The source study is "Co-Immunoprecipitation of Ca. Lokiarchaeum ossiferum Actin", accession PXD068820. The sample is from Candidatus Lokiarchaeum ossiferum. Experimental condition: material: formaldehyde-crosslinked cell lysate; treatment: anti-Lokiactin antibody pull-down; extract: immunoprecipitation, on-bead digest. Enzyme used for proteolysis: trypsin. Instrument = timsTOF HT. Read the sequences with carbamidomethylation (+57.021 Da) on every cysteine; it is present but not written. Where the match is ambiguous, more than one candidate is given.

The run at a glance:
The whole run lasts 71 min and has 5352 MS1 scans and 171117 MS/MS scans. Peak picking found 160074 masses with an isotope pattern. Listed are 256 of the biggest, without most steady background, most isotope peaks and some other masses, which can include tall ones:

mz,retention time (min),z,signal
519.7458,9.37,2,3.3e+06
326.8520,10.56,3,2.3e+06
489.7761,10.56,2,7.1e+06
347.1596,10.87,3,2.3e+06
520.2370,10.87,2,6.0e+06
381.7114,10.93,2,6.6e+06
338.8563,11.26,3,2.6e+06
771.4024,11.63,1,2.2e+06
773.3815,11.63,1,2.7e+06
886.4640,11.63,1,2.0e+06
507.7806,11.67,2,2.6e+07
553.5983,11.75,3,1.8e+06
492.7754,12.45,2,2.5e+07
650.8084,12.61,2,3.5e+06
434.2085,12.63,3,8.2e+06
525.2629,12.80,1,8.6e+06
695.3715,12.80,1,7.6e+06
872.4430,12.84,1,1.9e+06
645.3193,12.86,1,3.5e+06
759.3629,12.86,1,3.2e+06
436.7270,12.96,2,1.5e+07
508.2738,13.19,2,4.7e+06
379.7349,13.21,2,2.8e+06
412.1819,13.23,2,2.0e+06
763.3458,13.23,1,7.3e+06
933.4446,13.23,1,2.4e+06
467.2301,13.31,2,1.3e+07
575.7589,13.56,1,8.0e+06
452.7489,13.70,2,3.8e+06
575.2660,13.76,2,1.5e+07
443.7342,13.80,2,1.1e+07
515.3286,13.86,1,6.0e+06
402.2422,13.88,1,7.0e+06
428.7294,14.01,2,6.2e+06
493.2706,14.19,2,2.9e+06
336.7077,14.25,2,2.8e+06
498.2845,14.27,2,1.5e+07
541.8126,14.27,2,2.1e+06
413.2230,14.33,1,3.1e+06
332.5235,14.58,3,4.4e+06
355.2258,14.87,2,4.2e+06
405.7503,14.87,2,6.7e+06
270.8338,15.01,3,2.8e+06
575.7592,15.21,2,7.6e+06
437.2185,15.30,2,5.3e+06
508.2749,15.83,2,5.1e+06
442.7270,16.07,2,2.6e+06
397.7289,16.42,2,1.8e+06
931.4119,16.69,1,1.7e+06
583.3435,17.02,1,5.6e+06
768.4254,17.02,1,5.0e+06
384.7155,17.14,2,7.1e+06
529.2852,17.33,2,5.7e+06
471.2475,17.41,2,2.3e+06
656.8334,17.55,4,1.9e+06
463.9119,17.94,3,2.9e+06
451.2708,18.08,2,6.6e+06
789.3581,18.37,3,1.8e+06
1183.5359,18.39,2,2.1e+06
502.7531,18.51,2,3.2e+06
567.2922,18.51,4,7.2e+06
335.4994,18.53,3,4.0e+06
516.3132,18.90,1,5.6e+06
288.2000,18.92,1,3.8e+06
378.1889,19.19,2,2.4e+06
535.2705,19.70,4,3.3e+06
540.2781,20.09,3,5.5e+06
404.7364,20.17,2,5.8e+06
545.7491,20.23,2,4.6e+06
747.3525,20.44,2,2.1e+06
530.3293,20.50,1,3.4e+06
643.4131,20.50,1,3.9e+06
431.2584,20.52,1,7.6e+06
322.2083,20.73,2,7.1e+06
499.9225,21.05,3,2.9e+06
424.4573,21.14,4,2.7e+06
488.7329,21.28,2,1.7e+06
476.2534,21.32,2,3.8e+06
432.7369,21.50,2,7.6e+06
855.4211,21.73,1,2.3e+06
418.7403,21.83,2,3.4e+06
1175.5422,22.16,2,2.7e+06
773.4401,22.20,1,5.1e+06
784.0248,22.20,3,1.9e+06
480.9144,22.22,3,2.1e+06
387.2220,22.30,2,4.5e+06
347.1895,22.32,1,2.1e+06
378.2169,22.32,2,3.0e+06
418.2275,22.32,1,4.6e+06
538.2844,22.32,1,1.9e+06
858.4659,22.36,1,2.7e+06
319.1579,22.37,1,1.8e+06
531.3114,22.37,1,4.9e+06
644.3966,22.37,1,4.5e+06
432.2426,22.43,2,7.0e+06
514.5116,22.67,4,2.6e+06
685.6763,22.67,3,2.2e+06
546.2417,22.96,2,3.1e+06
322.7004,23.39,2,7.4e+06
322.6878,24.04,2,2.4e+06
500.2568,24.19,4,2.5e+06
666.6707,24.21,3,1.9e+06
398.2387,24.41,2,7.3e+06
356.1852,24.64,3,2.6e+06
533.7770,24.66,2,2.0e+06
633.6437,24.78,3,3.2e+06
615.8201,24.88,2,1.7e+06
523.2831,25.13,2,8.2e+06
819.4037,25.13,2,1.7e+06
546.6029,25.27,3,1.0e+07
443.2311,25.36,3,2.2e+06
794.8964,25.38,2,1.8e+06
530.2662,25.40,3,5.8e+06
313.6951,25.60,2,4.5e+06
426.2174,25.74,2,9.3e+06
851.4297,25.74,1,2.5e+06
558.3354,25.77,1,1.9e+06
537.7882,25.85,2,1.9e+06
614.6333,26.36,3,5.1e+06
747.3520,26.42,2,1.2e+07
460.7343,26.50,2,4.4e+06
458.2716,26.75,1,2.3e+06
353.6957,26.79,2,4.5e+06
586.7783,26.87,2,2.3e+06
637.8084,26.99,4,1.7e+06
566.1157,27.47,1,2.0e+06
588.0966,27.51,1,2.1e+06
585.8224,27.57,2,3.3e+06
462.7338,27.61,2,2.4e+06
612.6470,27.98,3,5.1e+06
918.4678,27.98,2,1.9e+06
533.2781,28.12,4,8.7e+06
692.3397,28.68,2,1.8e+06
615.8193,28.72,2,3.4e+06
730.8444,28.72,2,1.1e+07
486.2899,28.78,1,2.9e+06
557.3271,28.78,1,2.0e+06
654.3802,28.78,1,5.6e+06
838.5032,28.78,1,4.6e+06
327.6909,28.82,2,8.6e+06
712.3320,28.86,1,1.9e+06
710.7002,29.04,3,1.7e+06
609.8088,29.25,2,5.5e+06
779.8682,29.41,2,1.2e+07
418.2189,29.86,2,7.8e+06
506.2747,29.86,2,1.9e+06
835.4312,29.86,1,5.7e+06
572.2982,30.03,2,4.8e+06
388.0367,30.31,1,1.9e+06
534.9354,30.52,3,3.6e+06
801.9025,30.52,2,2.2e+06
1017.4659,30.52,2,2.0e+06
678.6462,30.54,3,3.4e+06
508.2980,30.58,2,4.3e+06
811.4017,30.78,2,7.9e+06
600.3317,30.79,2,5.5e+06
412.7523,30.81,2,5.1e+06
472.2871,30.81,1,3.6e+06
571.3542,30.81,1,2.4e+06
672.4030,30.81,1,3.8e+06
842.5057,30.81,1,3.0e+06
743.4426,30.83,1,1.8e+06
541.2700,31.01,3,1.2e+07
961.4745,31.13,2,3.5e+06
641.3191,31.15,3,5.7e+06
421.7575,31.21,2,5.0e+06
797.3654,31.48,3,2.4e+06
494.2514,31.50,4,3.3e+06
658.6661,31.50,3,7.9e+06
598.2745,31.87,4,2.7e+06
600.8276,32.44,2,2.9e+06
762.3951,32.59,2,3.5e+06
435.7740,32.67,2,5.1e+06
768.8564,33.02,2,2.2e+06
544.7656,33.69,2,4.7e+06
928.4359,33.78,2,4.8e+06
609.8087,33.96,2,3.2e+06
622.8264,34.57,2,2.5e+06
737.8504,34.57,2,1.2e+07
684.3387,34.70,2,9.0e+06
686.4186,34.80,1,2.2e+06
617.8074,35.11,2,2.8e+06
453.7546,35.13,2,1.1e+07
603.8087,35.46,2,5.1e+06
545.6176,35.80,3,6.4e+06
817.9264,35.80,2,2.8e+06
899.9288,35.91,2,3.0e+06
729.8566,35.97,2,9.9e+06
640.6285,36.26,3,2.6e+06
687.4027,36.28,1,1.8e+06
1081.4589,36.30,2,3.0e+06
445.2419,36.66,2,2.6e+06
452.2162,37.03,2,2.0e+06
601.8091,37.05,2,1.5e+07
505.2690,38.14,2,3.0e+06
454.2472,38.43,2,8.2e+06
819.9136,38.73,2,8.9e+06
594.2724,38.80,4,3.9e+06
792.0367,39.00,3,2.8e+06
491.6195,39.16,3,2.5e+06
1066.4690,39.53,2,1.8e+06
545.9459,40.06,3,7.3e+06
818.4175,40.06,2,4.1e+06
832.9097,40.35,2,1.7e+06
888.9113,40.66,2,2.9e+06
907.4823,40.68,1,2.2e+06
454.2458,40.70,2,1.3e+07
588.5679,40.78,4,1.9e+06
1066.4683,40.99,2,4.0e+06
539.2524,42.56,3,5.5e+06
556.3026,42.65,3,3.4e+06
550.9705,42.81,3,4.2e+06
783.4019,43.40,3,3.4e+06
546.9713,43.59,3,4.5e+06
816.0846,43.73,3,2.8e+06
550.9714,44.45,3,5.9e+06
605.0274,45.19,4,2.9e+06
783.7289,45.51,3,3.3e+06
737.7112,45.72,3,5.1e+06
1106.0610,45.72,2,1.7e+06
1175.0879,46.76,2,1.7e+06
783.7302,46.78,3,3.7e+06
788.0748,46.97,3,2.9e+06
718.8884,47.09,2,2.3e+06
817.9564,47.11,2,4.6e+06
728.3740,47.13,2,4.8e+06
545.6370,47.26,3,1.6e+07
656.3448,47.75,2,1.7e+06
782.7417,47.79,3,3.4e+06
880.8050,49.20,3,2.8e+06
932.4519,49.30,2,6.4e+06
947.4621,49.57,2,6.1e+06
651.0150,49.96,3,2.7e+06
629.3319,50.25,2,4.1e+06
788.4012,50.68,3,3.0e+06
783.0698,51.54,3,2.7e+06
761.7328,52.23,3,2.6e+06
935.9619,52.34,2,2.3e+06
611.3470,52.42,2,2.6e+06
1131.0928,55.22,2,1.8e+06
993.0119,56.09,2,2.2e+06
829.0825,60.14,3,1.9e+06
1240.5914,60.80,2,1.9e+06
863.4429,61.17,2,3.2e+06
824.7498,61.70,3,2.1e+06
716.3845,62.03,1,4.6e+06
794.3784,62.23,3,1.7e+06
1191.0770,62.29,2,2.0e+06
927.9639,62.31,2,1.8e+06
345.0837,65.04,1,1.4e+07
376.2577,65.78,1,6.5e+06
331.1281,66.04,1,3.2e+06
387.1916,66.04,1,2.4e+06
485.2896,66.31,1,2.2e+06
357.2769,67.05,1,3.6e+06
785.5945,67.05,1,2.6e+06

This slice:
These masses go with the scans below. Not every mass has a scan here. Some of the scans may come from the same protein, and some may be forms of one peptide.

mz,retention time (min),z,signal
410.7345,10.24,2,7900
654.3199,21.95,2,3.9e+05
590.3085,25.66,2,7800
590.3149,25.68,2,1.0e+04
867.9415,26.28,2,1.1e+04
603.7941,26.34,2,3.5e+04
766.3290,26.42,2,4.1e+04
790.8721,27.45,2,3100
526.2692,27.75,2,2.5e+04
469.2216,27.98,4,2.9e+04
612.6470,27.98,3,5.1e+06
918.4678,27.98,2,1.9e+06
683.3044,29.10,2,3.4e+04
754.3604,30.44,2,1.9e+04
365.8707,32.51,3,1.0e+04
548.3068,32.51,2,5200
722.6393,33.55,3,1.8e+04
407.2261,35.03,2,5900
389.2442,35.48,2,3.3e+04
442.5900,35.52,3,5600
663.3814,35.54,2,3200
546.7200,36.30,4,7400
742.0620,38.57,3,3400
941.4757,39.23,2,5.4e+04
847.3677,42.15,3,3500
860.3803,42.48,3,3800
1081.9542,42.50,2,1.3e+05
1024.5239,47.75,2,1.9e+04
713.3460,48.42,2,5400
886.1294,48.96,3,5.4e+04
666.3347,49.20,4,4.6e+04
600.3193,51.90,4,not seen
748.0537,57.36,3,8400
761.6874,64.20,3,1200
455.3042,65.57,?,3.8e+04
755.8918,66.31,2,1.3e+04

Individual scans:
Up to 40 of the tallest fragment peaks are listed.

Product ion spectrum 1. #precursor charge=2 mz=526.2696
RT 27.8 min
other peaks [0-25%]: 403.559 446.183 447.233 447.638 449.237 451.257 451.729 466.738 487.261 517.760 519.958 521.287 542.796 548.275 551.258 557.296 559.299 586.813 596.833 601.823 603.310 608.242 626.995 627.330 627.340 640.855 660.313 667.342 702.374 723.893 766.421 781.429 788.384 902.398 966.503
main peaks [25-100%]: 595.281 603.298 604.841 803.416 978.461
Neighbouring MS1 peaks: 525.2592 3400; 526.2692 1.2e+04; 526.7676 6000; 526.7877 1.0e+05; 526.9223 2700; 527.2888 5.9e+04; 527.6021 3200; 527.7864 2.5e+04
Candidate peptides:
#1 TFTVTEKPE (confidence 0.55)
#2 something unlisted (confidence 0.45)
From: Immunoglobulin G-binding protein G (spg, P06654, Streptococcus sp.), a common contaminant, if the peptide is right
Fragment ions:
449.237: b4
466.738: y8-H2O(2+)
517.760: p-NH3(2+)
603.298: y5
702.374: y6
803.416: y7

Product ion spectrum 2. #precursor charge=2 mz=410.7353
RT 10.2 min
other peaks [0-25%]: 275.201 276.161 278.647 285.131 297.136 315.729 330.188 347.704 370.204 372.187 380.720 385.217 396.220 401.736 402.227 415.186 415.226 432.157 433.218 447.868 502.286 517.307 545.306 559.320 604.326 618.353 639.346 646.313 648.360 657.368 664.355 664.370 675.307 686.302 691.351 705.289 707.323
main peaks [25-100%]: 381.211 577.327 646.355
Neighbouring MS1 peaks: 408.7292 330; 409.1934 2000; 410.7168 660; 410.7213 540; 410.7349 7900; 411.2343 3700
Candidate peptides: not identified

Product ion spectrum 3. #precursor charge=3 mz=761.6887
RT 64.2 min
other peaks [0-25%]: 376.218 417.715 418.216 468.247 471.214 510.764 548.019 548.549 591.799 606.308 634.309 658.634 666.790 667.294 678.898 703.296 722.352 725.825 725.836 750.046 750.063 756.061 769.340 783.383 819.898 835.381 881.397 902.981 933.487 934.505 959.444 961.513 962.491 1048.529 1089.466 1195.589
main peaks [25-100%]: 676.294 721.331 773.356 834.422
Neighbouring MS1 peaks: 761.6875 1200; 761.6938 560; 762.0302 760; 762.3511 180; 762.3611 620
Candidate peptides:
#1 YHFPDIWEFDVLSEETQK (confidence 0.99)
From: Uncharacterized protein (NEF87_000728, A0ABY6HLQ2)
Fragment ions:
376.218: y3
417.715: y7(2+)
418.216: y7(2+) M+1
471.214: b7-H2O(2+)
634.309: y5
666.790: b10-H2O(2+)
667.294: b10-H2O(2+) M+1
721.331: y6
773.356: b6
834.422: y7
933.487: y8
959.444: b7
1048.529: y9
1195.589: y10

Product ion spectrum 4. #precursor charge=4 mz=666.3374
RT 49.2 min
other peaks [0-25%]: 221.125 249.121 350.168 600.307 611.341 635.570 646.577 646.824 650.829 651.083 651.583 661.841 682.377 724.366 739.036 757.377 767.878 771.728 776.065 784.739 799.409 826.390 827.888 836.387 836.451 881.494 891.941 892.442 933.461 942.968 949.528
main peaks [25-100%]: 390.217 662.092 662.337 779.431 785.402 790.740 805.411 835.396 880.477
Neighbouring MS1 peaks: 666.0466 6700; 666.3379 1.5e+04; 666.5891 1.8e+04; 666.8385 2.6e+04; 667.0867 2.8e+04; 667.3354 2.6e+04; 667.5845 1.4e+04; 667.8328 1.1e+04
Candidate peptides:
#1 TFTVTEKPEVIDASELTPAVTTYK with a sodium ion in place of a proton (+21.982 Da) (unlocalised) (confidence 0.40)
#2 something unlisted (confidence 0.60)
From: Immunoglobulin G-binding protein G (spg, P06654, Streptococcus sp.), a common contaminant, if the peptide is right
Fragment ions:
221.125: a2
249.121: b2
350.168: b3
390.217: y7(2+)
611.341: y5
661.841: p-H2O(4+)
662.092: p-NH3(4+)
662.337: p-NH3(4+) M+1
682.377: y6
771.728: y21(3+)
779.431: y7
805.411: y22(3+)
826.390: b15-H2O(2+)
835.396: b15(2+)
880.477: y8
891.941: b16(2+)
892.442: b16(2+) M+1
933.461: b17-H2O(2+)

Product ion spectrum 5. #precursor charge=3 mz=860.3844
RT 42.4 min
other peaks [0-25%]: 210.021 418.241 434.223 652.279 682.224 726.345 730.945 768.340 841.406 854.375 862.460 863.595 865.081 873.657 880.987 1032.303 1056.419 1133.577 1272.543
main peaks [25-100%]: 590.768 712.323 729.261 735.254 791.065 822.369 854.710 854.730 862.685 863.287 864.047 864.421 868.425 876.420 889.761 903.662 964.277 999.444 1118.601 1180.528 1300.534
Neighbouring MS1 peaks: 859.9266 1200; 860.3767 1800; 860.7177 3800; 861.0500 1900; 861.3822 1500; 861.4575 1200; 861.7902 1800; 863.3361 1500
Candidate peptides:
#1 [Carbamyl]-VFKQYANDNGVDGEWTYDDATK (confidence 0.25)
#2 VFK[Carbamyl]QYANDNGVDGEWTYDDATK (confidence 0.10)
#3 something unlisted (confidence 0.65)
The site of the modification is ambiguous.
From: Immunoglobulin G-binding protein G (spg, P06654, Streptococcus sp.), a common contaminant, if the peptide is right
Fragment ions (first sequence):
418.241: b3
434.223: y4
590.768: b10(2+)
712.323: y6
726.345: b13(2+)
854.375: p-H2O(3+)
854.710: p-NH3(3+)
876.420: b7-H2O
999.444: y8
1180.528: b10
1300.534: y11

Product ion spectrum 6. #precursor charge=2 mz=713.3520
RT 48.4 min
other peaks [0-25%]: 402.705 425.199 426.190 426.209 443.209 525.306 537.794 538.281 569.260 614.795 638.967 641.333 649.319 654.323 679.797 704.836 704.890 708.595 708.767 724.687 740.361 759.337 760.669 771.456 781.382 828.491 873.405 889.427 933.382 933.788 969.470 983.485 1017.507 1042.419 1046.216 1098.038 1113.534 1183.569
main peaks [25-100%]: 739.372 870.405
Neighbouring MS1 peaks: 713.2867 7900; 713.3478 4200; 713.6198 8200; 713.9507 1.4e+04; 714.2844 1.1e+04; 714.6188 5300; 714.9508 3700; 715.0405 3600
Candidate peptides:
#1 ELAEIMSNLDYK (confidence 0.99)
From: Cyclodeaminase/cyclohydrolase domain-containing protein (NEF87_002880, A0ABY6HT52)
Fragment ions:
425.199: y3
443.209: b4
538.281: y4
704.836: p-NH3(2+)
739.372: y6
870.405: y7
983.485: y8
1183.569: y10

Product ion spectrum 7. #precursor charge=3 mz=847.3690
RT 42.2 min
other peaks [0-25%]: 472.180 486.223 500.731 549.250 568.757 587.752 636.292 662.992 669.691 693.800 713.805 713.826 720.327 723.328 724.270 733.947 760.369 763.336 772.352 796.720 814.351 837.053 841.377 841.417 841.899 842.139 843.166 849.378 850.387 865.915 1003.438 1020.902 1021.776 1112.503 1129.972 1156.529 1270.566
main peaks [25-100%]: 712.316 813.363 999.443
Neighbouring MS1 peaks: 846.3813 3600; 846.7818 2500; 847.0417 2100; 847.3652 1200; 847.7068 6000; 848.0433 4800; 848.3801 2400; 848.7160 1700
Candidate peptides:
#1 VFKQYANDNGVDGEW[Trp->Kynurenin]TYDDATK (confidence 0.30)
#2 something unlisted (confidence 0.70)
From: Immunoglobulin G-binding protein G (spg, P06654, Streptococcus sp.), a common contaminant, if the peptide is right
Fragment ions:
549.250: y5
693.800: y12-NH3(2+)
712.316: y6
813.363: y7
814.351: y21(3+)
841.377: p-H2O(3+)
1003.438: y8
1270.566: p(2+)

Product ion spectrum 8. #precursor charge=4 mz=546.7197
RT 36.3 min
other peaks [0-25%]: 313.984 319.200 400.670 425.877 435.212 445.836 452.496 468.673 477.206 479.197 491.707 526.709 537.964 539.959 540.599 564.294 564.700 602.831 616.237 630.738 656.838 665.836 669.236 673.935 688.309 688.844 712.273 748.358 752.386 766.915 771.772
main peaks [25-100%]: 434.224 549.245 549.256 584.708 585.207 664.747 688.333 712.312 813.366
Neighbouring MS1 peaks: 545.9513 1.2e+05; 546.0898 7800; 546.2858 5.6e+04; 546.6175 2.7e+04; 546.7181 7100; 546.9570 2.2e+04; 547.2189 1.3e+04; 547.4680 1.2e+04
Candidate peptides:
#1 QYANDNGVDGEWTYDDATK plus a sodium ion in place of a proton (+21.982 Da), site not determined (confidence 0.40)
#2 something unlisted (confidence 0.60)
From: Immunoglobulin G-binding protein G (spg, P06654, Streptococcus sp.), a common contaminant, if the peptide is right
Fragment ions:
319.200: y3
434.224: y4
477.206: b4
491.707: y8-NH3(2+)
549.256: y5
712.312: y6
813.366: y7

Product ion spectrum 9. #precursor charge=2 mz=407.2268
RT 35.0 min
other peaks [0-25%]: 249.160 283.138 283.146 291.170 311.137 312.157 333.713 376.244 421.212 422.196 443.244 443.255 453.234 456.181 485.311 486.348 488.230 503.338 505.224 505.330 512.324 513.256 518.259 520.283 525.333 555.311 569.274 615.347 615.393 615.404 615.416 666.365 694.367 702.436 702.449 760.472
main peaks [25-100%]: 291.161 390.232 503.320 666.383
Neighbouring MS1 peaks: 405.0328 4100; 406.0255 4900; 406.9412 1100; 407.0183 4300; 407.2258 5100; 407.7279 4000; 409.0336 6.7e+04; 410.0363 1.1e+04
Candidate peptides:
#1 FYLVGSK (confidence 0.99)
From: GTP-binding protein (NEF87_003528, A0ABY6HUQ5)
Fragment ions:
283.146: a2
291.170: y3
311.137: b2
390.232: y4
485.311: y5-H2O
503.320: y5
666.383: y6

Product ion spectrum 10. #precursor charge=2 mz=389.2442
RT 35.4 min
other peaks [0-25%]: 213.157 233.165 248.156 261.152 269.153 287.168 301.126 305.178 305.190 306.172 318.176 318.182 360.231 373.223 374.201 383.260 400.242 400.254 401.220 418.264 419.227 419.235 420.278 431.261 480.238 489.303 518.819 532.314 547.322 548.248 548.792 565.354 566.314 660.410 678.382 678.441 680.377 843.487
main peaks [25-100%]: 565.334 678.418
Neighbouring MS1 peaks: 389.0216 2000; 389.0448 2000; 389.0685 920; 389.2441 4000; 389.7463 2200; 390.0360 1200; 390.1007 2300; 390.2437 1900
Candidate peptides:
#1 VLFALSK (confidence 0.95)
From: 3D-(3,5/4)-trihydroxycyclohexane-1,2-dione hydrolase (NEF87_000446, A0ABY6HNN1)
Fragment ions:
213.157: b2
360.231: b3
400.254: y4-H2O
418.264: y4
419.227: int. FALS
431.261: b4
547.322: y5-H2O
565.334: y5
660.410: y6-H2O
678.418: y6

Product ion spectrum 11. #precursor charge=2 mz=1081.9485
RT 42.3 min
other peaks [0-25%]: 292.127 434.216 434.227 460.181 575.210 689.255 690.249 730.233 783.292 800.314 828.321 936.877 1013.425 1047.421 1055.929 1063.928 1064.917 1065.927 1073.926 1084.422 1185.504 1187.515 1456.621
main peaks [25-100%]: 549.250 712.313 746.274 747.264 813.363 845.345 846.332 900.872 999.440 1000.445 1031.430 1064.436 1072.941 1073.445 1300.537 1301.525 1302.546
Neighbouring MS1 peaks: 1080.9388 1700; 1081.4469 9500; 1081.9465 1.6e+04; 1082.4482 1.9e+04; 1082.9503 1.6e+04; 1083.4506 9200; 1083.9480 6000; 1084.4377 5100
Candidate peptides:
#1 QYANDN[Deamidated]GVDGEWTYDDATK (confidence 0.80)
#2 QYAN[Deamidated]DNGVDGEWTYDDATK (confidence 0.15)
#3 Q[Deamidated]YANDNGVDGEWTYDDATK (confidence 0.05)
The site of the modification is ambiguous.
From: Immunoglobulin G-binding protein G (spg, P06654, Streptococcus sp.), a common contaminant
Fragment ions (first sequence):
292.127: b2
434.227: y4
460.181: b4-NH3
549.250: y5
575.210: b5-NH3
689.255: b6-H2O
712.313: y6
746.274: b7-H2O
747.264: b7-NH3
813.363: y7
845.345: b8-H2O
846.332: b8-NH3
900.872: y16(2+)
999.440: y8
1000.445: y8 M+1
1072.941: p-H2O(2+)
1073.445: p-H2O(2+) M+1
1185.504: y10
1300.537: y11
1456.621: y13

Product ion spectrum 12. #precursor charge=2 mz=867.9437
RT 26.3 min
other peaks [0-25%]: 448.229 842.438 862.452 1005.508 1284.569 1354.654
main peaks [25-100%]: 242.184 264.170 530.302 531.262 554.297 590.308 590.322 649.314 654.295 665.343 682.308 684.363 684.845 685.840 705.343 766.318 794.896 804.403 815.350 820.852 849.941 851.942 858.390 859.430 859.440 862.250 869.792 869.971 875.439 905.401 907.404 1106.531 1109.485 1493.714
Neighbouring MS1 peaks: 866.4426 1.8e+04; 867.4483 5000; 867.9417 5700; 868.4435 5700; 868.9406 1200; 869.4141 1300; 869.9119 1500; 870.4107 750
Candidate peptides:
#1 LKGETTTEAVDAATAEK (confidence 0.80)
#2 something unlisted (confidence 0.20)
From: Immunoglobulin G-binding protein G (spg, P06654, Streptococcus sp.), a common contaminant, if the peptide is right
Fragment ions:
242.184: b2
448.229: y4
590.308: y6
685.840: b14-H2O(2+)
705.343: y7
794.896: b16(2+)
804.403: y8
859.430: p-NH3(2+)
875.439: y9
1493.714: y15

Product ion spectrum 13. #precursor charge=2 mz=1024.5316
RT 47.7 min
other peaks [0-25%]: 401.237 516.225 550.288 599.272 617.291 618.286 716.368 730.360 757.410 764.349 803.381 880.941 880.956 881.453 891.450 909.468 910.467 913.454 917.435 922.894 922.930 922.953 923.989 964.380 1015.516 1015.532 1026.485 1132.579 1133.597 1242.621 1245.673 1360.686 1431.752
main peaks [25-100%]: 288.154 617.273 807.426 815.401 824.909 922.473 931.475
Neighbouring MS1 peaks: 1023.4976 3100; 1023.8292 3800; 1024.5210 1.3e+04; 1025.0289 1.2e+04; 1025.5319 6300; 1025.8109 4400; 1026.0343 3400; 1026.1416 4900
Candidate peptides:
#1 TFTVTEKPEVIDASELTPA (confidence 0.99)
From: Immunoglobulin G-binding protein G (spg, P06654, Streptococcus sp.), a common contaminant
Fragment ions:
288.154: y3
401.237: y4
550.288: b5
716.368: b13(2+)
803.381: y8
807.426: b7
815.401: b15-H2O(2+)
880.956: b16(2+)
881.453: b16(2+) M+1
891.450: y17-H2O(2+)
922.473: b17-H2O(2+)
922.953: b17-NH3(2+)
931.475: b17(2+)
1015.516: p-H2O(2+)
1015.532: y10
1132.579: b10
1245.673: b11
1360.686: b12
1431.752: b13

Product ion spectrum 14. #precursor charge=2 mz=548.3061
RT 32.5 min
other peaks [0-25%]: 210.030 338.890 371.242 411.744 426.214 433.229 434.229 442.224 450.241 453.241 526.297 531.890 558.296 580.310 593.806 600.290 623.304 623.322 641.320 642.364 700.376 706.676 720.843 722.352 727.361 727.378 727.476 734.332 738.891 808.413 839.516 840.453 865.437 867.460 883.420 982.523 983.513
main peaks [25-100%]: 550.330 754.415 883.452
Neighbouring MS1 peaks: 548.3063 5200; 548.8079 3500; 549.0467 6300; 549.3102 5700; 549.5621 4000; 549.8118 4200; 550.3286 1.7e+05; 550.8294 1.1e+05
Candidate peptides:
#1 IVELDELHK (confidence 0.99)
From: Cyclodeaminase/cyclohydrolase domain-containing protein (NEF87_002880, A0ABY6HT52)
Fragment ions:
433.229: y7-H2O(2+)
442.224: y7(2+)
526.297: y4
623.322: y5-H2O
641.320: y5
754.415: y6
865.437: y7-H2O
883.452: y7
982.523: y8

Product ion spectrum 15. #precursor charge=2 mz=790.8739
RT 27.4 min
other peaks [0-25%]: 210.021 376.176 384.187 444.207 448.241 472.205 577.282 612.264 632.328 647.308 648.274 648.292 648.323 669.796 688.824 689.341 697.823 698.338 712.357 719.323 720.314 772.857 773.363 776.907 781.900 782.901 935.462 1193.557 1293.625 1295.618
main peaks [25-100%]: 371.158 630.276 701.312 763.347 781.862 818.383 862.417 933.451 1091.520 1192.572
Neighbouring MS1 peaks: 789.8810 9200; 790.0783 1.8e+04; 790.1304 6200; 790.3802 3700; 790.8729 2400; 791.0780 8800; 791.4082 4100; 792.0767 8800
Candidate peptides:
#1 GETTTKAEDAETAEK (confidence 0.75)
#2 something unlisted (confidence 0.25)
Fragment ions:
371.158: b4-H2O
444.207: int. KAED
448.241: y4
472.205: b5-H2O
577.282: y5
647.308: y12(2+)
648.323: y6
688.824: y13-H2O(2+)
689.341: b7
697.823: y13(2+)
763.347: y7
781.862: p-H2O(2+)
818.383: b8
1091.520: y10
1192.572: y11
1293.625: y12

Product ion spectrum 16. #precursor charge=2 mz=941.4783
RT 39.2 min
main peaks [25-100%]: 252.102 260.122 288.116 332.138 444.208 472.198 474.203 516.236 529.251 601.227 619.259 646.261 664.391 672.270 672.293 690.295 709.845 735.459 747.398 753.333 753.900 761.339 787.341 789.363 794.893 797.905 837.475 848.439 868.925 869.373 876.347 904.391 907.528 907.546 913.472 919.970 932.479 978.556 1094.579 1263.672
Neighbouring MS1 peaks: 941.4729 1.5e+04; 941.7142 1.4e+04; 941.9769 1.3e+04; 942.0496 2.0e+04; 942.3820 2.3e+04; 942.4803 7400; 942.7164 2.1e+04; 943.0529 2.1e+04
Candidate peptides:
#1 GETTTEAVDAATAEK[Methyl]VFK (confidence 0.55)
#2 GETTTEAVDAATAE[Methyl]KVFK (confidence 0.30)
#3 something unlisted (confidence 0.15)
The site of the modification is ambiguous.
From: Immunoglobulin G-binding protein G (spg, P06654, Streptococcus sp.), a common contaminant
Fragment ions (first sequence):
260.122: a3
288.116: b3
472.198: b5-H2O
619.259: b6
664.391: y5
672.293: b7-H2O
690.295: b7
747.398: y14(2+)
789.363: b8
794.893: b16(2+)
797.905: y15(2+)
848.439: y16(2+)
904.391: b9
907.528: y8
932.479: p-H2O(2+)
978.556: y9
1263.672: y12

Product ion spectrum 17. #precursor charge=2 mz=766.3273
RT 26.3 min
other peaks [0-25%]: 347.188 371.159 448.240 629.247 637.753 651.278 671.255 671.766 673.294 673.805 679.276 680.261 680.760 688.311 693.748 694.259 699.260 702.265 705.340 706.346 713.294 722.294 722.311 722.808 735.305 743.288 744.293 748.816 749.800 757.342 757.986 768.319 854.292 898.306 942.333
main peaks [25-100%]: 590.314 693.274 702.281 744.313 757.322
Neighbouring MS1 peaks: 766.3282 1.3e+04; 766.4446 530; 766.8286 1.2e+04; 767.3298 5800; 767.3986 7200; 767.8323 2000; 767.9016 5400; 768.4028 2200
Candidate peptides:
#1 GETTTEAVDAATAEK and a calcium ion in place of two protons (+37.947 Da), position not fixed by the fragments (confidence 0.40)
#2 something unlisted (confidence 0.60)
From: Immunoglobulin G-binding protein G (spg, P06654, Streptococcus sp.), a common contaminant, if the peptide is right
Fragment ions:
347.188: y3
371.159: b4-H2O
448.240: y4
590.314: y6
673.294: y13(2+)
688.311: y7-NH3
705.340: y7
757.322: p-H2O(2+)
942.333: b9

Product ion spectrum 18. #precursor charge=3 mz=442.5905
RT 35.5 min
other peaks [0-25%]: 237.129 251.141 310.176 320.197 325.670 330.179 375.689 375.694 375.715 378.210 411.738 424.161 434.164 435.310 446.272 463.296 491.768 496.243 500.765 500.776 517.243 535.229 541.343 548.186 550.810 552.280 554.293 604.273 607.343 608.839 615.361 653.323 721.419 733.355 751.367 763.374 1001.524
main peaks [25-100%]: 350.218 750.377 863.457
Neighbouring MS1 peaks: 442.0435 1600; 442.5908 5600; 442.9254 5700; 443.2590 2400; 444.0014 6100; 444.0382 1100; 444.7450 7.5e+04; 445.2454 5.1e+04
Candidate peptides:
#1 IIVHIPTNQYK (confidence 0.99)
From: Uncharacterized protein (NEF87_000728, A0ABY6HLQ2)
Fragment ions:
310.176: y2
350.218: int. IVH
375.694: y6(2+)
435.310: a4
463.296: b4
491.768: y8-H2O(2+)
500.765: y8(2+)
552.280: y4
604.273: int. PTNQY
653.323: y5
733.355: y6-NH3
750.377: y6
863.457: y7

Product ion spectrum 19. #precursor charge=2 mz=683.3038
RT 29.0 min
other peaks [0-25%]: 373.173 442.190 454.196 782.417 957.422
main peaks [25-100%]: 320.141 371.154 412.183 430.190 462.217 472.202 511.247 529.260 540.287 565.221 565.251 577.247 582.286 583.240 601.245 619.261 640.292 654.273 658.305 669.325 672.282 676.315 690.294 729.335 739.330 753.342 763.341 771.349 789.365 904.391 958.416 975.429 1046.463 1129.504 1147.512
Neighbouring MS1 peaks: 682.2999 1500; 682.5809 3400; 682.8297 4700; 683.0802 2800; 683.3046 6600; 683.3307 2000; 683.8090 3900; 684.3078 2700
Candidate peptides:
#1 GETTTEAVDAATAE (confidence 0.99)
From: Immunoglobulin G-binding protein G (spg, P06654, Streptococcus sp.), a common contaminant
Fragment ions:
371.154: b4-H2O
373.173: y4-H2O
462.217: y5
472.202: b5-H2O
577.247: y6
601.245: b6-H2O
619.261: b6
658.305: y7-H2O
672.282: b7-H2O
676.315: y7
690.294: b7
771.349: b8-H2O
789.365: b8
904.391: b9
957.422: b10-H2O
975.429: b10
1046.463: b11
1129.504: b12-H2O
1147.512: b12

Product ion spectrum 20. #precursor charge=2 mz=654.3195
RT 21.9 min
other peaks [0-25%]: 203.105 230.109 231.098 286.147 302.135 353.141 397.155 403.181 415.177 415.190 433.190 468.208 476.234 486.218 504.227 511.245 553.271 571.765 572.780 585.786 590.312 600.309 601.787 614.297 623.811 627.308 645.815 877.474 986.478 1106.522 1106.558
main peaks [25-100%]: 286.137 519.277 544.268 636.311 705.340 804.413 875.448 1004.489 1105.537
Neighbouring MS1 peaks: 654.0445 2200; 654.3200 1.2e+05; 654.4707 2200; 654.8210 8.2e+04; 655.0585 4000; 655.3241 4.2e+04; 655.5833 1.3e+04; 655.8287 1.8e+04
Candidate peptides:
#1 TTTEAVDAATAEK (confidence 0.99)
From: Immunoglobulin G-binding protein G (spg, P06654, Streptococcus sp.), a common contaminant
Fragment ions:
203.105: b2
231.098: int. TE
286.137: b3-H2O
302.135: int. TEA
403.181: int. TTEA
415.177: b4-H2O
433.190: b4
476.234: a5
486.218: b5-H2O
504.227: b5
519.277: y5
544.268: y11-H2O(2+)
553.271: y11(2+)
590.312: y6
705.340: y7
804.413: y8
875.448: y9
986.478: y10-H2O
1004.489: y10
1105.537: y11

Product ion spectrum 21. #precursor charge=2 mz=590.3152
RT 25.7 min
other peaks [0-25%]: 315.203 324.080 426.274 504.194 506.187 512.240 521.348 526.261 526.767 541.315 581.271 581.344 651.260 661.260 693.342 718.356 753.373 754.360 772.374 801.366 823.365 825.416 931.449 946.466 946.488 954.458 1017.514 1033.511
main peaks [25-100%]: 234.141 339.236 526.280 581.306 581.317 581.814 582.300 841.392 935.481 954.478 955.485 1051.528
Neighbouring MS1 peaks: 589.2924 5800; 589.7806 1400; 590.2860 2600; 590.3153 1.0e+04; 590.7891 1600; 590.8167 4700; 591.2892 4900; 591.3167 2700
Candidate peptides:
#1 KPISIEYDSK (confidence 0.99)
From: Uncharacterized protein (NEF87_000728, A0ABY6HLQ2)
Fragment ions:
234.141: y2
339.236: b3
426.274: b4
512.240: y4
521.348: b5-H2O
526.261: y9(2+)
526.767: y9(2+) M+1
581.306: p-H2O(2+)
581.814: p-NH3(2+)
754.360: y6
841.392: y7
946.488: b8
954.478: y8
955.485: y8 M+1
1033.511: b9
1051.528: y9

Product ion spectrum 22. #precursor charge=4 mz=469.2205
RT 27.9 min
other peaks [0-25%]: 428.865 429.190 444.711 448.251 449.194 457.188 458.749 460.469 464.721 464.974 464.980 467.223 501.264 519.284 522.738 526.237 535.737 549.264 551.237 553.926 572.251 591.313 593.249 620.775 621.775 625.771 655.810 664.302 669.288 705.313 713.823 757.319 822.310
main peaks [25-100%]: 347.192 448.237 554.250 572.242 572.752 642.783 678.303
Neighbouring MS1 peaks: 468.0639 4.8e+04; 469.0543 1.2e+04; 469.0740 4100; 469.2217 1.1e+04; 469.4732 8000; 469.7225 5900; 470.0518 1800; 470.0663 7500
Candidate peptides:
#1 TLKGETTTEAVDAATAEK with a calcium ion in place of two protons (+37.947 Da) (unlocalised) (confidence 0.40)
#2 something unlisted (confidence 0.60)
From: Immunoglobulin G-binding protein G (spg, P06654, Streptococcus sp.), a common contaminant, if the peptide is right
Fragment ions:
347.192: y3
448.237: y4
464.721: p-H2O(4+)
464.974: p-NH3(4+)
501.264: y5-H2O
519.284: y5
553.926: y16(3+)
572.242: y11(2+)
642.783: b12(2+)
669.288: b13-H2O(2+)
678.303: b13(2+)
705.313: b14-NH3(2+)
713.823: b14(2+)
757.319: y15-H2O(2+)

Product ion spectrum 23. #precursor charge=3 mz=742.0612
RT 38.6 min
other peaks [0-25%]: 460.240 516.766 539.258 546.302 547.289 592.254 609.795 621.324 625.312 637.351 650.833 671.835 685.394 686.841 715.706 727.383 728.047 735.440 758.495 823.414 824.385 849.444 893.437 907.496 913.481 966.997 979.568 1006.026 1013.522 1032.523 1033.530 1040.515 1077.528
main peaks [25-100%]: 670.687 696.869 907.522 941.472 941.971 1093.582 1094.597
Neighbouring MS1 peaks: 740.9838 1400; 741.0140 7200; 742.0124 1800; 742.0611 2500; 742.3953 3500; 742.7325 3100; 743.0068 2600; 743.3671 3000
Candidate peptides:
#1 TLKGETTTEAVDAATAEK[Methyl]VFK (confidence 0.20)
#2 TLKGETTTEAVDAATAE[Methyl]KVFK (confidence 0.15)
#3 something unlisted (confidence 0.65)
The site of the modification is ambiguous.
From: Immunoglobulin G-binding protein G (spg, P06654, Streptococcus sp.), a common contaminant, if the peptide is right
Fragment ions (first sequence):
516.766: b10(2+)
547.289: y10(2+)
670.687: y19(3+)
696.869: y13(2+)
735.440: y6
907.522: y8
941.472: y18(2+)
941.971: y18(2+) M+1
1032.523: b10
1033.530: b10 M+1
1093.582: y10

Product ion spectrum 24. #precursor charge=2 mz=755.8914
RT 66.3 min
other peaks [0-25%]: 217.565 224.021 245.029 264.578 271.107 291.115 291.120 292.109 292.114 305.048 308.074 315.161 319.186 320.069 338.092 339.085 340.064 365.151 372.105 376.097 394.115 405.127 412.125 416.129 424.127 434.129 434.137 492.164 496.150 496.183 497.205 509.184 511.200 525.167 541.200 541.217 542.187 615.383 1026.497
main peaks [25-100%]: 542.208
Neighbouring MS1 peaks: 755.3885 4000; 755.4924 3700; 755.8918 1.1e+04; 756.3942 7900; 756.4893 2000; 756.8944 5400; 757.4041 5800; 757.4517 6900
Candidate peptides: not identified

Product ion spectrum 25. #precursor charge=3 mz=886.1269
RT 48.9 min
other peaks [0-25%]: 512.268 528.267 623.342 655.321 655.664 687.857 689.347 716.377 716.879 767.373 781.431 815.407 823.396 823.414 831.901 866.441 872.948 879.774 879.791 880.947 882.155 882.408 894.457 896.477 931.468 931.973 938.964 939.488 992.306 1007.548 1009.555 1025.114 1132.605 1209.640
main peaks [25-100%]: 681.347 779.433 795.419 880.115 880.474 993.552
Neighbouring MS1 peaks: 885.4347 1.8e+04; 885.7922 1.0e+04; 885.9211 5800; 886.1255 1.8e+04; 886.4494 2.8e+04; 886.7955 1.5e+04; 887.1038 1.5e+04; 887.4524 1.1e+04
Candidate peptides: not identified

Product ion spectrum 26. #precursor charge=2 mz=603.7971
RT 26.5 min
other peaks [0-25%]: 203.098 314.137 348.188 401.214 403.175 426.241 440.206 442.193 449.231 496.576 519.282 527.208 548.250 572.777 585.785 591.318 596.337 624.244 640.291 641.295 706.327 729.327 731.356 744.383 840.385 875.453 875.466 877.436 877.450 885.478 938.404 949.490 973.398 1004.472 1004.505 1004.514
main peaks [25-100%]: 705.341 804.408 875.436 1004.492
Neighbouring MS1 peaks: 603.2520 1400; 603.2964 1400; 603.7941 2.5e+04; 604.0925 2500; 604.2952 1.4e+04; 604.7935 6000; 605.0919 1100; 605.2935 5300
Relative to scan 20, this peptide measures about 101.04 Da lighter. The peaks in common include scan 20's y5, y7, y8, y9 and y10. Shifted by that mass: scan 20's b5 to 403.175 (b4 here).
Candidate peptides:
#1 TTEAVDAATAEK (confidence 0.90)
From: Immunoglobulin G-binding protein G (spg, P06654, Streptococcus sp.), a common contaminant
Fragment ions:
314.137: b3-H2O
403.175: b4
519.282: y5
705.341: y7
804.408: y8
875.453: y9
1004.492: y10

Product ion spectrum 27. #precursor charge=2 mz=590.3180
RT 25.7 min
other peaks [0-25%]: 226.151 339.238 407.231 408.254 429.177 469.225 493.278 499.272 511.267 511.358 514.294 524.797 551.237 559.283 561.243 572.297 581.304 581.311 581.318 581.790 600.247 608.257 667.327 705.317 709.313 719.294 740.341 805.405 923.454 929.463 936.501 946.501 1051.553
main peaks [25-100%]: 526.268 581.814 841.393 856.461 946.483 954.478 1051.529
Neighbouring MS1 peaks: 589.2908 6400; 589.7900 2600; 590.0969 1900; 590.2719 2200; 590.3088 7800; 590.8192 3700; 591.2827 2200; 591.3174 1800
Same precursor as scan 21 and at about the same time. The peaks in common include scan 21's b3, b8, y7, y8, y9 and y9(2+).
Candidate peptides:
#1 KPISIEYDSK (confidence 0.90)
From: Uncharacterized protein (NEF87_000728, A0ABY6HLQ2)
Fragment ions:
226.151: b2
339.238: b3
407.231: b7-H2O(2+)
469.225: y8-NH3(2+)
526.268: y9(2+)
581.311: p-H2O(2+)
841.393: y7
929.463: b8-NH3
946.483: b8
954.478: y8
1051.529: y9

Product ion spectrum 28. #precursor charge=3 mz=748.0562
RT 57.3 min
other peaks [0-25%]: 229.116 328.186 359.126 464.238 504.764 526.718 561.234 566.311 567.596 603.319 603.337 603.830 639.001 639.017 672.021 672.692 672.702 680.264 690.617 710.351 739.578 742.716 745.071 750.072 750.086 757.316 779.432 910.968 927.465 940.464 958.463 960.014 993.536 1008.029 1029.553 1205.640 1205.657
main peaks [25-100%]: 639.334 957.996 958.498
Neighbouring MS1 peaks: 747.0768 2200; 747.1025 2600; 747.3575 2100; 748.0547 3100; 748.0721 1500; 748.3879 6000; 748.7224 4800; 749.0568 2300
Candidate peptides:
#1 DLVPGNEQAIPTDIIEDFKK (confidence 0.60)
#2 something unlisted (confidence 0.40)
From: GTP-binding protein (NEF87_003528, A0ABY6HUQ5), if the peptide is right
Fragment ions:
229.116: b2
328.186: b3
603.319: y10(2+)
639.001: y17(3+)
639.334: y17(3+) M+1
672.021: y18(3+)
779.432: y6
957.996: y17(2+)
958.498: y17(2+) M+1
1205.640: y10

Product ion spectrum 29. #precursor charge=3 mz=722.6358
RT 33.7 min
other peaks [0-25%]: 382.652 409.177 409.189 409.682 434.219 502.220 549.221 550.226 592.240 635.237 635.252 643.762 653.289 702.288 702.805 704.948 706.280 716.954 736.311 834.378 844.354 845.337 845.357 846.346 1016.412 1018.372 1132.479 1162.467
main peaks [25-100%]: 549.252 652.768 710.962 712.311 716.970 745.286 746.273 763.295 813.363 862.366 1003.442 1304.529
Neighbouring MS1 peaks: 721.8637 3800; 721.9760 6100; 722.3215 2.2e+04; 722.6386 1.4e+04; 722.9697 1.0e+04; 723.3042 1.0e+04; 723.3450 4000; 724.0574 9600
Candidate peptides:
#1 QYANDNGVDGEW[Trp->Kynurenin]TYDDATK (confidence 0.90)
From: Immunoglobulin G-binding protein G (spg, P06654, Streptococcus sp.), a common contaminant
Fragment ions:
434.219: y4
502.220: y8(2+)
549.252: y5
592.240: b5
643.762: y11-H2O(2+)
652.768: y11(2+)
702.288: y12(2+)
706.280: b6
712.311: y6
716.954: p-NH3(3+)
745.286: b7-H2O
746.273: b7-NH3
763.295: b7
813.363: y7
834.378: a8
844.354: b8-H2O
845.337: b8-NH3
845.357: y15(2+)
862.366: b8
1003.442: y8
1016.412: b10-H2O
1132.479: y9
1304.529: y11

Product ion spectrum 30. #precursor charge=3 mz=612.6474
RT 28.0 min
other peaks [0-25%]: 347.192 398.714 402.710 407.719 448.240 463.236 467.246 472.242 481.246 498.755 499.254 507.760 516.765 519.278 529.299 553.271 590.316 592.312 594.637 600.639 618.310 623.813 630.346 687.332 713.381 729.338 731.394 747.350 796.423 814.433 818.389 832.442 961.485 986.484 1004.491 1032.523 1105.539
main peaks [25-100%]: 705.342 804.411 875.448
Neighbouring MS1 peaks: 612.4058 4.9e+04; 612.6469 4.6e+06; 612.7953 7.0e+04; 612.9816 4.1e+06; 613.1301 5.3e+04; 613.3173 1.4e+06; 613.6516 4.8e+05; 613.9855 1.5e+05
Against scan 20, this peptide measures about 528.30 Da heavier. Shared peaks include scan 20's y5, y6, y7, y8, y9, y10, y11 and y11(2+). Moved by the same mass: scan 20's b2 to 731.394 (b7 here), b4 to 961.485 (b9 here), b5 to 1032.523 (b10 here).
Candidate peptides:
#1 TLKGETTTEAVDAATAEK (confidence 0.99)
From: Immunoglobulin G-binding protein G (spg, P06654, Streptococcus sp.), a common contaminant
Fragment ions:
347.192: y3
402.710: y8(2+)
407.719: b8-H2O(2+)
448.240: y4
472.242: b9-H2O(2+)
481.246: b9(2+)
507.760: b10-H2O(2+)
516.765: b10(2+)
519.278: y5
529.299: b5
553.271: y11(2+)
590.316: y6
623.813: b12(2+)
630.346: b6
687.332: y7-H2O
705.342: y7
713.381: b7-H2O
731.394: b7
747.350: y15(2+)
804.411: y8
814.433: b8-H2O
832.442: b8
875.448: y9
961.485: b9
986.484: y10-H2O
1004.491: y10
1032.523: b10
1105.539: y11

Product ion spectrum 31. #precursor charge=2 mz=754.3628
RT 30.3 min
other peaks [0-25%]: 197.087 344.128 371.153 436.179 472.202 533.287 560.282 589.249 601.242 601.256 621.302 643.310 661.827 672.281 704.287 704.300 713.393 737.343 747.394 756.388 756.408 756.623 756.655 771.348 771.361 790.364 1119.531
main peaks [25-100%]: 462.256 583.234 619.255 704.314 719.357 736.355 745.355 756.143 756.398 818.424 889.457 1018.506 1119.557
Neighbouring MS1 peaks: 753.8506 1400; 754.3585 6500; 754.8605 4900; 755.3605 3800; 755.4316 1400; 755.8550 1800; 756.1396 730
Compared with scan 19, the neutral mass is about 142.12 Da heavier. Shared peaks include that scan's b6. Moved by the same mass: that scan's y6 to 719.357 (y7 here), y7 to 818.424 (y8 here).
Candidate peptides:
#1 GETTTEAVDAATAE[Methyl]K (confidence 0.75)
#2 GETTTEAVDAATAEK[Methyl] (confidence 0.10)
#3 something unlisted (confidence 0.15)
The site of the modification is ambiguous.
From: Immunoglobulin G-binding protein G (spg, P06654, Streptococcus sp.), a common contaminant
Fragment ions (first sequence):
371.153: b4-H2O
462.256: y4
472.202: b5-H2O
533.287: y5
560.282: y11(2+)
601.242: b6-H2O
619.255: b6
672.281: b7-H2O
719.357: y7
745.355: p-H2O(2+)
771.348: b8-H2O
818.424: y8
889.457: y9
1018.506: y10
1119.557: y11

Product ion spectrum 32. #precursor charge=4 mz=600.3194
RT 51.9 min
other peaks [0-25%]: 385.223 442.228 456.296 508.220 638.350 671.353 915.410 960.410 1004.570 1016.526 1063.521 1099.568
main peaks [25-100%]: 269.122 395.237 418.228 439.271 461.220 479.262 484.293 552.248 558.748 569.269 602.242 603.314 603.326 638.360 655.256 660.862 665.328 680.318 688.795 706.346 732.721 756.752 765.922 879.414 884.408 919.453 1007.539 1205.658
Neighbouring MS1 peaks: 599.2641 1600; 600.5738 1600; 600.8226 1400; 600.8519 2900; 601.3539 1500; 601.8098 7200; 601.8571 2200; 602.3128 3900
Candidate peptides:
#1 RDLVPGNEQAIPTDIIEDFKK (confidence 0.90)
From: GTP-binding protein (NEF87_003528, A0ABY6HUQ5)
Fragment ions:
385.223: b3
456.296: a4
484.293: b4
603.326: y10(2+)
638.360: b6
1007.539: y8
1063.521: b10-NH3
1205.658: y10

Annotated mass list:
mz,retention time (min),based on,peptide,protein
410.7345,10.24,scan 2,not assigned,-
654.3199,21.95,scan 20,TTTEAVDAATAEK,"spg of Streptococcus sp., a contaminant"
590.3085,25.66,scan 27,KPISIEYDSK,Uncharacterized protein (A0ABY6HLQ2)
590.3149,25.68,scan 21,KPISIEYDSK,Uncharacterized protein (A0ABY6HLQ2)
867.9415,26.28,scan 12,LKGETTTEAVDAATAEK (uncertain),"spg of Streptococcus sp., a contaminant, if the peptide is right"
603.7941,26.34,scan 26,TTEAVDAATAEK,"spg of Streptococcus sp., a contaminant"
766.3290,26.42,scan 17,"GETTTEAVDAATAEK, carrying a calcium ion in place of two protons (+37.947 Da) at an undetermined site (only a guess)","spg of Streptococcus sp., a contaminant, if the peptide is right"
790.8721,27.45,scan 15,GETTTKAEDAETAEK (uncertain),-
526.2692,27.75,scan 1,TFTVTEKPE (uncertain),"spg of Streptococcus sp., a contaminant, if the peptide is right"
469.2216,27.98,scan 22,"TLKGETTTEAVDAATAEK and a calcium ion in place of two protons (+37.947 Da), position not fixed by the fragments (only a guess)","spg of Streptococcus sp., a contaminant, if the peptide is right"
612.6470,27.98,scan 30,TLKGETTTEAVDAATAEK,"spg of Streptococcus sp., a contaminant"
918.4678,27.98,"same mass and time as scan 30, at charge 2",TLKGETTTEAVDAATAEK,"spg of Streptococcus sp., a contaminant"
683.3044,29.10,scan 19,GETTTEAVDAATAE,"spg of Streptococcus sp., a contaminant"
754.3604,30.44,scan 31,GETTTEAVDAATAE[Methyl]K (site uncertain),"spg of Streptococcus sp., a contaminant"
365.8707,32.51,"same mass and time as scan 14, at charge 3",IVELDELHK,Cyclodeaminase/cyclohydrolase domain-containing protein (A0ABY6HT52)
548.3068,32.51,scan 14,IVELDELHK,Cyclodeaminase/cyclohydrolase domain-containing protein (A0ABY6HT52)
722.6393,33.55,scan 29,QYANDNGVDGEW[Trp->Kynurenin]TYDDATK,"spg of Streptococcus sp., a contaminant"
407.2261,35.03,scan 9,FYLVGSK,GTP-binding protein (A0ABY6HUQ5)
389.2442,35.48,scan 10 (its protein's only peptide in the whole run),VLFALSK,"3D-(3,5/4)-trihydroxycyclohexane-1,2-dione hydrolase (A0ABY6HNN1) (rests on one peptide)"
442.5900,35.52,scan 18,IIVHIPTNQYK,Uncharacterized protein (A0ABY6HLQ2)
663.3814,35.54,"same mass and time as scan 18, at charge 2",IIVHIPTNQYK,Uncharacterized protein (A0ABY6HLQ2)
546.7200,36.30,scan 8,QYANDNGVDGEWTYDDATK with a sodium ion in place of a proton (+21.982 Da); the site is not settled (only a guess),"spg of Streptococcus sp., a contaminant, if the peptide is right"
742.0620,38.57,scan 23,TLKGETTTEAVDAATAEK[Methyl]VFK (only a guess),"spg of Streptococcus sp., a contaminant, if the peptide is right"
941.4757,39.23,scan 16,GETTTEAVDAATAEK[Methyl]VFK (site uncertain),"spg of Streptococcus sp., a contaminant"
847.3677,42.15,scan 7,VFKQYANDNGVDGEW[Trp->Kynurenin]TYDDATK (only a guess),"spg of Streptococcus sp., a contaminant, if the peptide is right"
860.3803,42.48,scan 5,[Carbamyl]-VFKQYANDNGVDGEWTYDDATK (only a guess),"spg of Streptococcus sp., a contaminant, if the peptide is right"
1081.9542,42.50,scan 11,QYANDN[Deamidated]GVDGEWTYDDATK (site uncertain),"spg of Streptococcus sp., a contaminant"
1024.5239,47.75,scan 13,TFTVTEKPEVIDASELTPA,"spg of Streptococcus sp., a contaminant"
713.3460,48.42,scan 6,ELAEIMSNLDYK,Cyclodeaminase/cyclohydrolase domain-containing protein (A0ABY6HT52)
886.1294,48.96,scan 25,not assigned,-
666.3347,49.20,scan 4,TFTVTEKPEVIDASELTPAVTTYK with a sodium ion in place of a proton (+21.982 Da); the site is not settled (only a guess),"spg of Streptococcus sp., a contaminant, if the peptide is right"
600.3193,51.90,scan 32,RDLVPGNEQAIPTDIIEDFKK,GTP-binding protein (A0ABY6HUQ5)
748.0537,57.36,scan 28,DLVPGNEQAIPTDIIEDFKK (uncertain),"GTP-binding protein (A0ABY6HUQ5), if the peptide is right"
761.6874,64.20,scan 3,YHFPDIWEFDVLSEETQK,Uncharacterized protein (A0ABY6HLQ2)
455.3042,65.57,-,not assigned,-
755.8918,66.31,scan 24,not assigned,-

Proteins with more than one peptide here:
- Scans 3, 18, 21 and 27: 3 peptides of Uncharacterized protein (NEF87_000728, A0ABY6HLQ2). These scans cover residues 65-74, 197-214 and 279-289 of its 321 residues.
- Scans 6 and 14: 2 peptides of Cyclodeaminase/cyclohydrolase domain-containing protein (NEF87_002880, A0ABY6HT52). These scans cover residues 65-73 and 187-198 of its 210 residues.
- Scans 9 and 32: 2 peptides of GTP-binding protein (NEF87_003528, A0ABY6HUQ5). These scans cover residues 136-163 of its 199 residues. Scan 28 may belong here too.
- Scans 11, 13, 16, 19, 20, 26, 29, 30 and 31: 8 peptides of Immunoglobulin G-binding protein G (spg, P06654, Streptococcus sp.), a common contaminant. These scans cover residues 237-295 of its 448 residues. Scans 1, 4, 5, 7, 8, 12, 17, 22 and 23 may belong here too.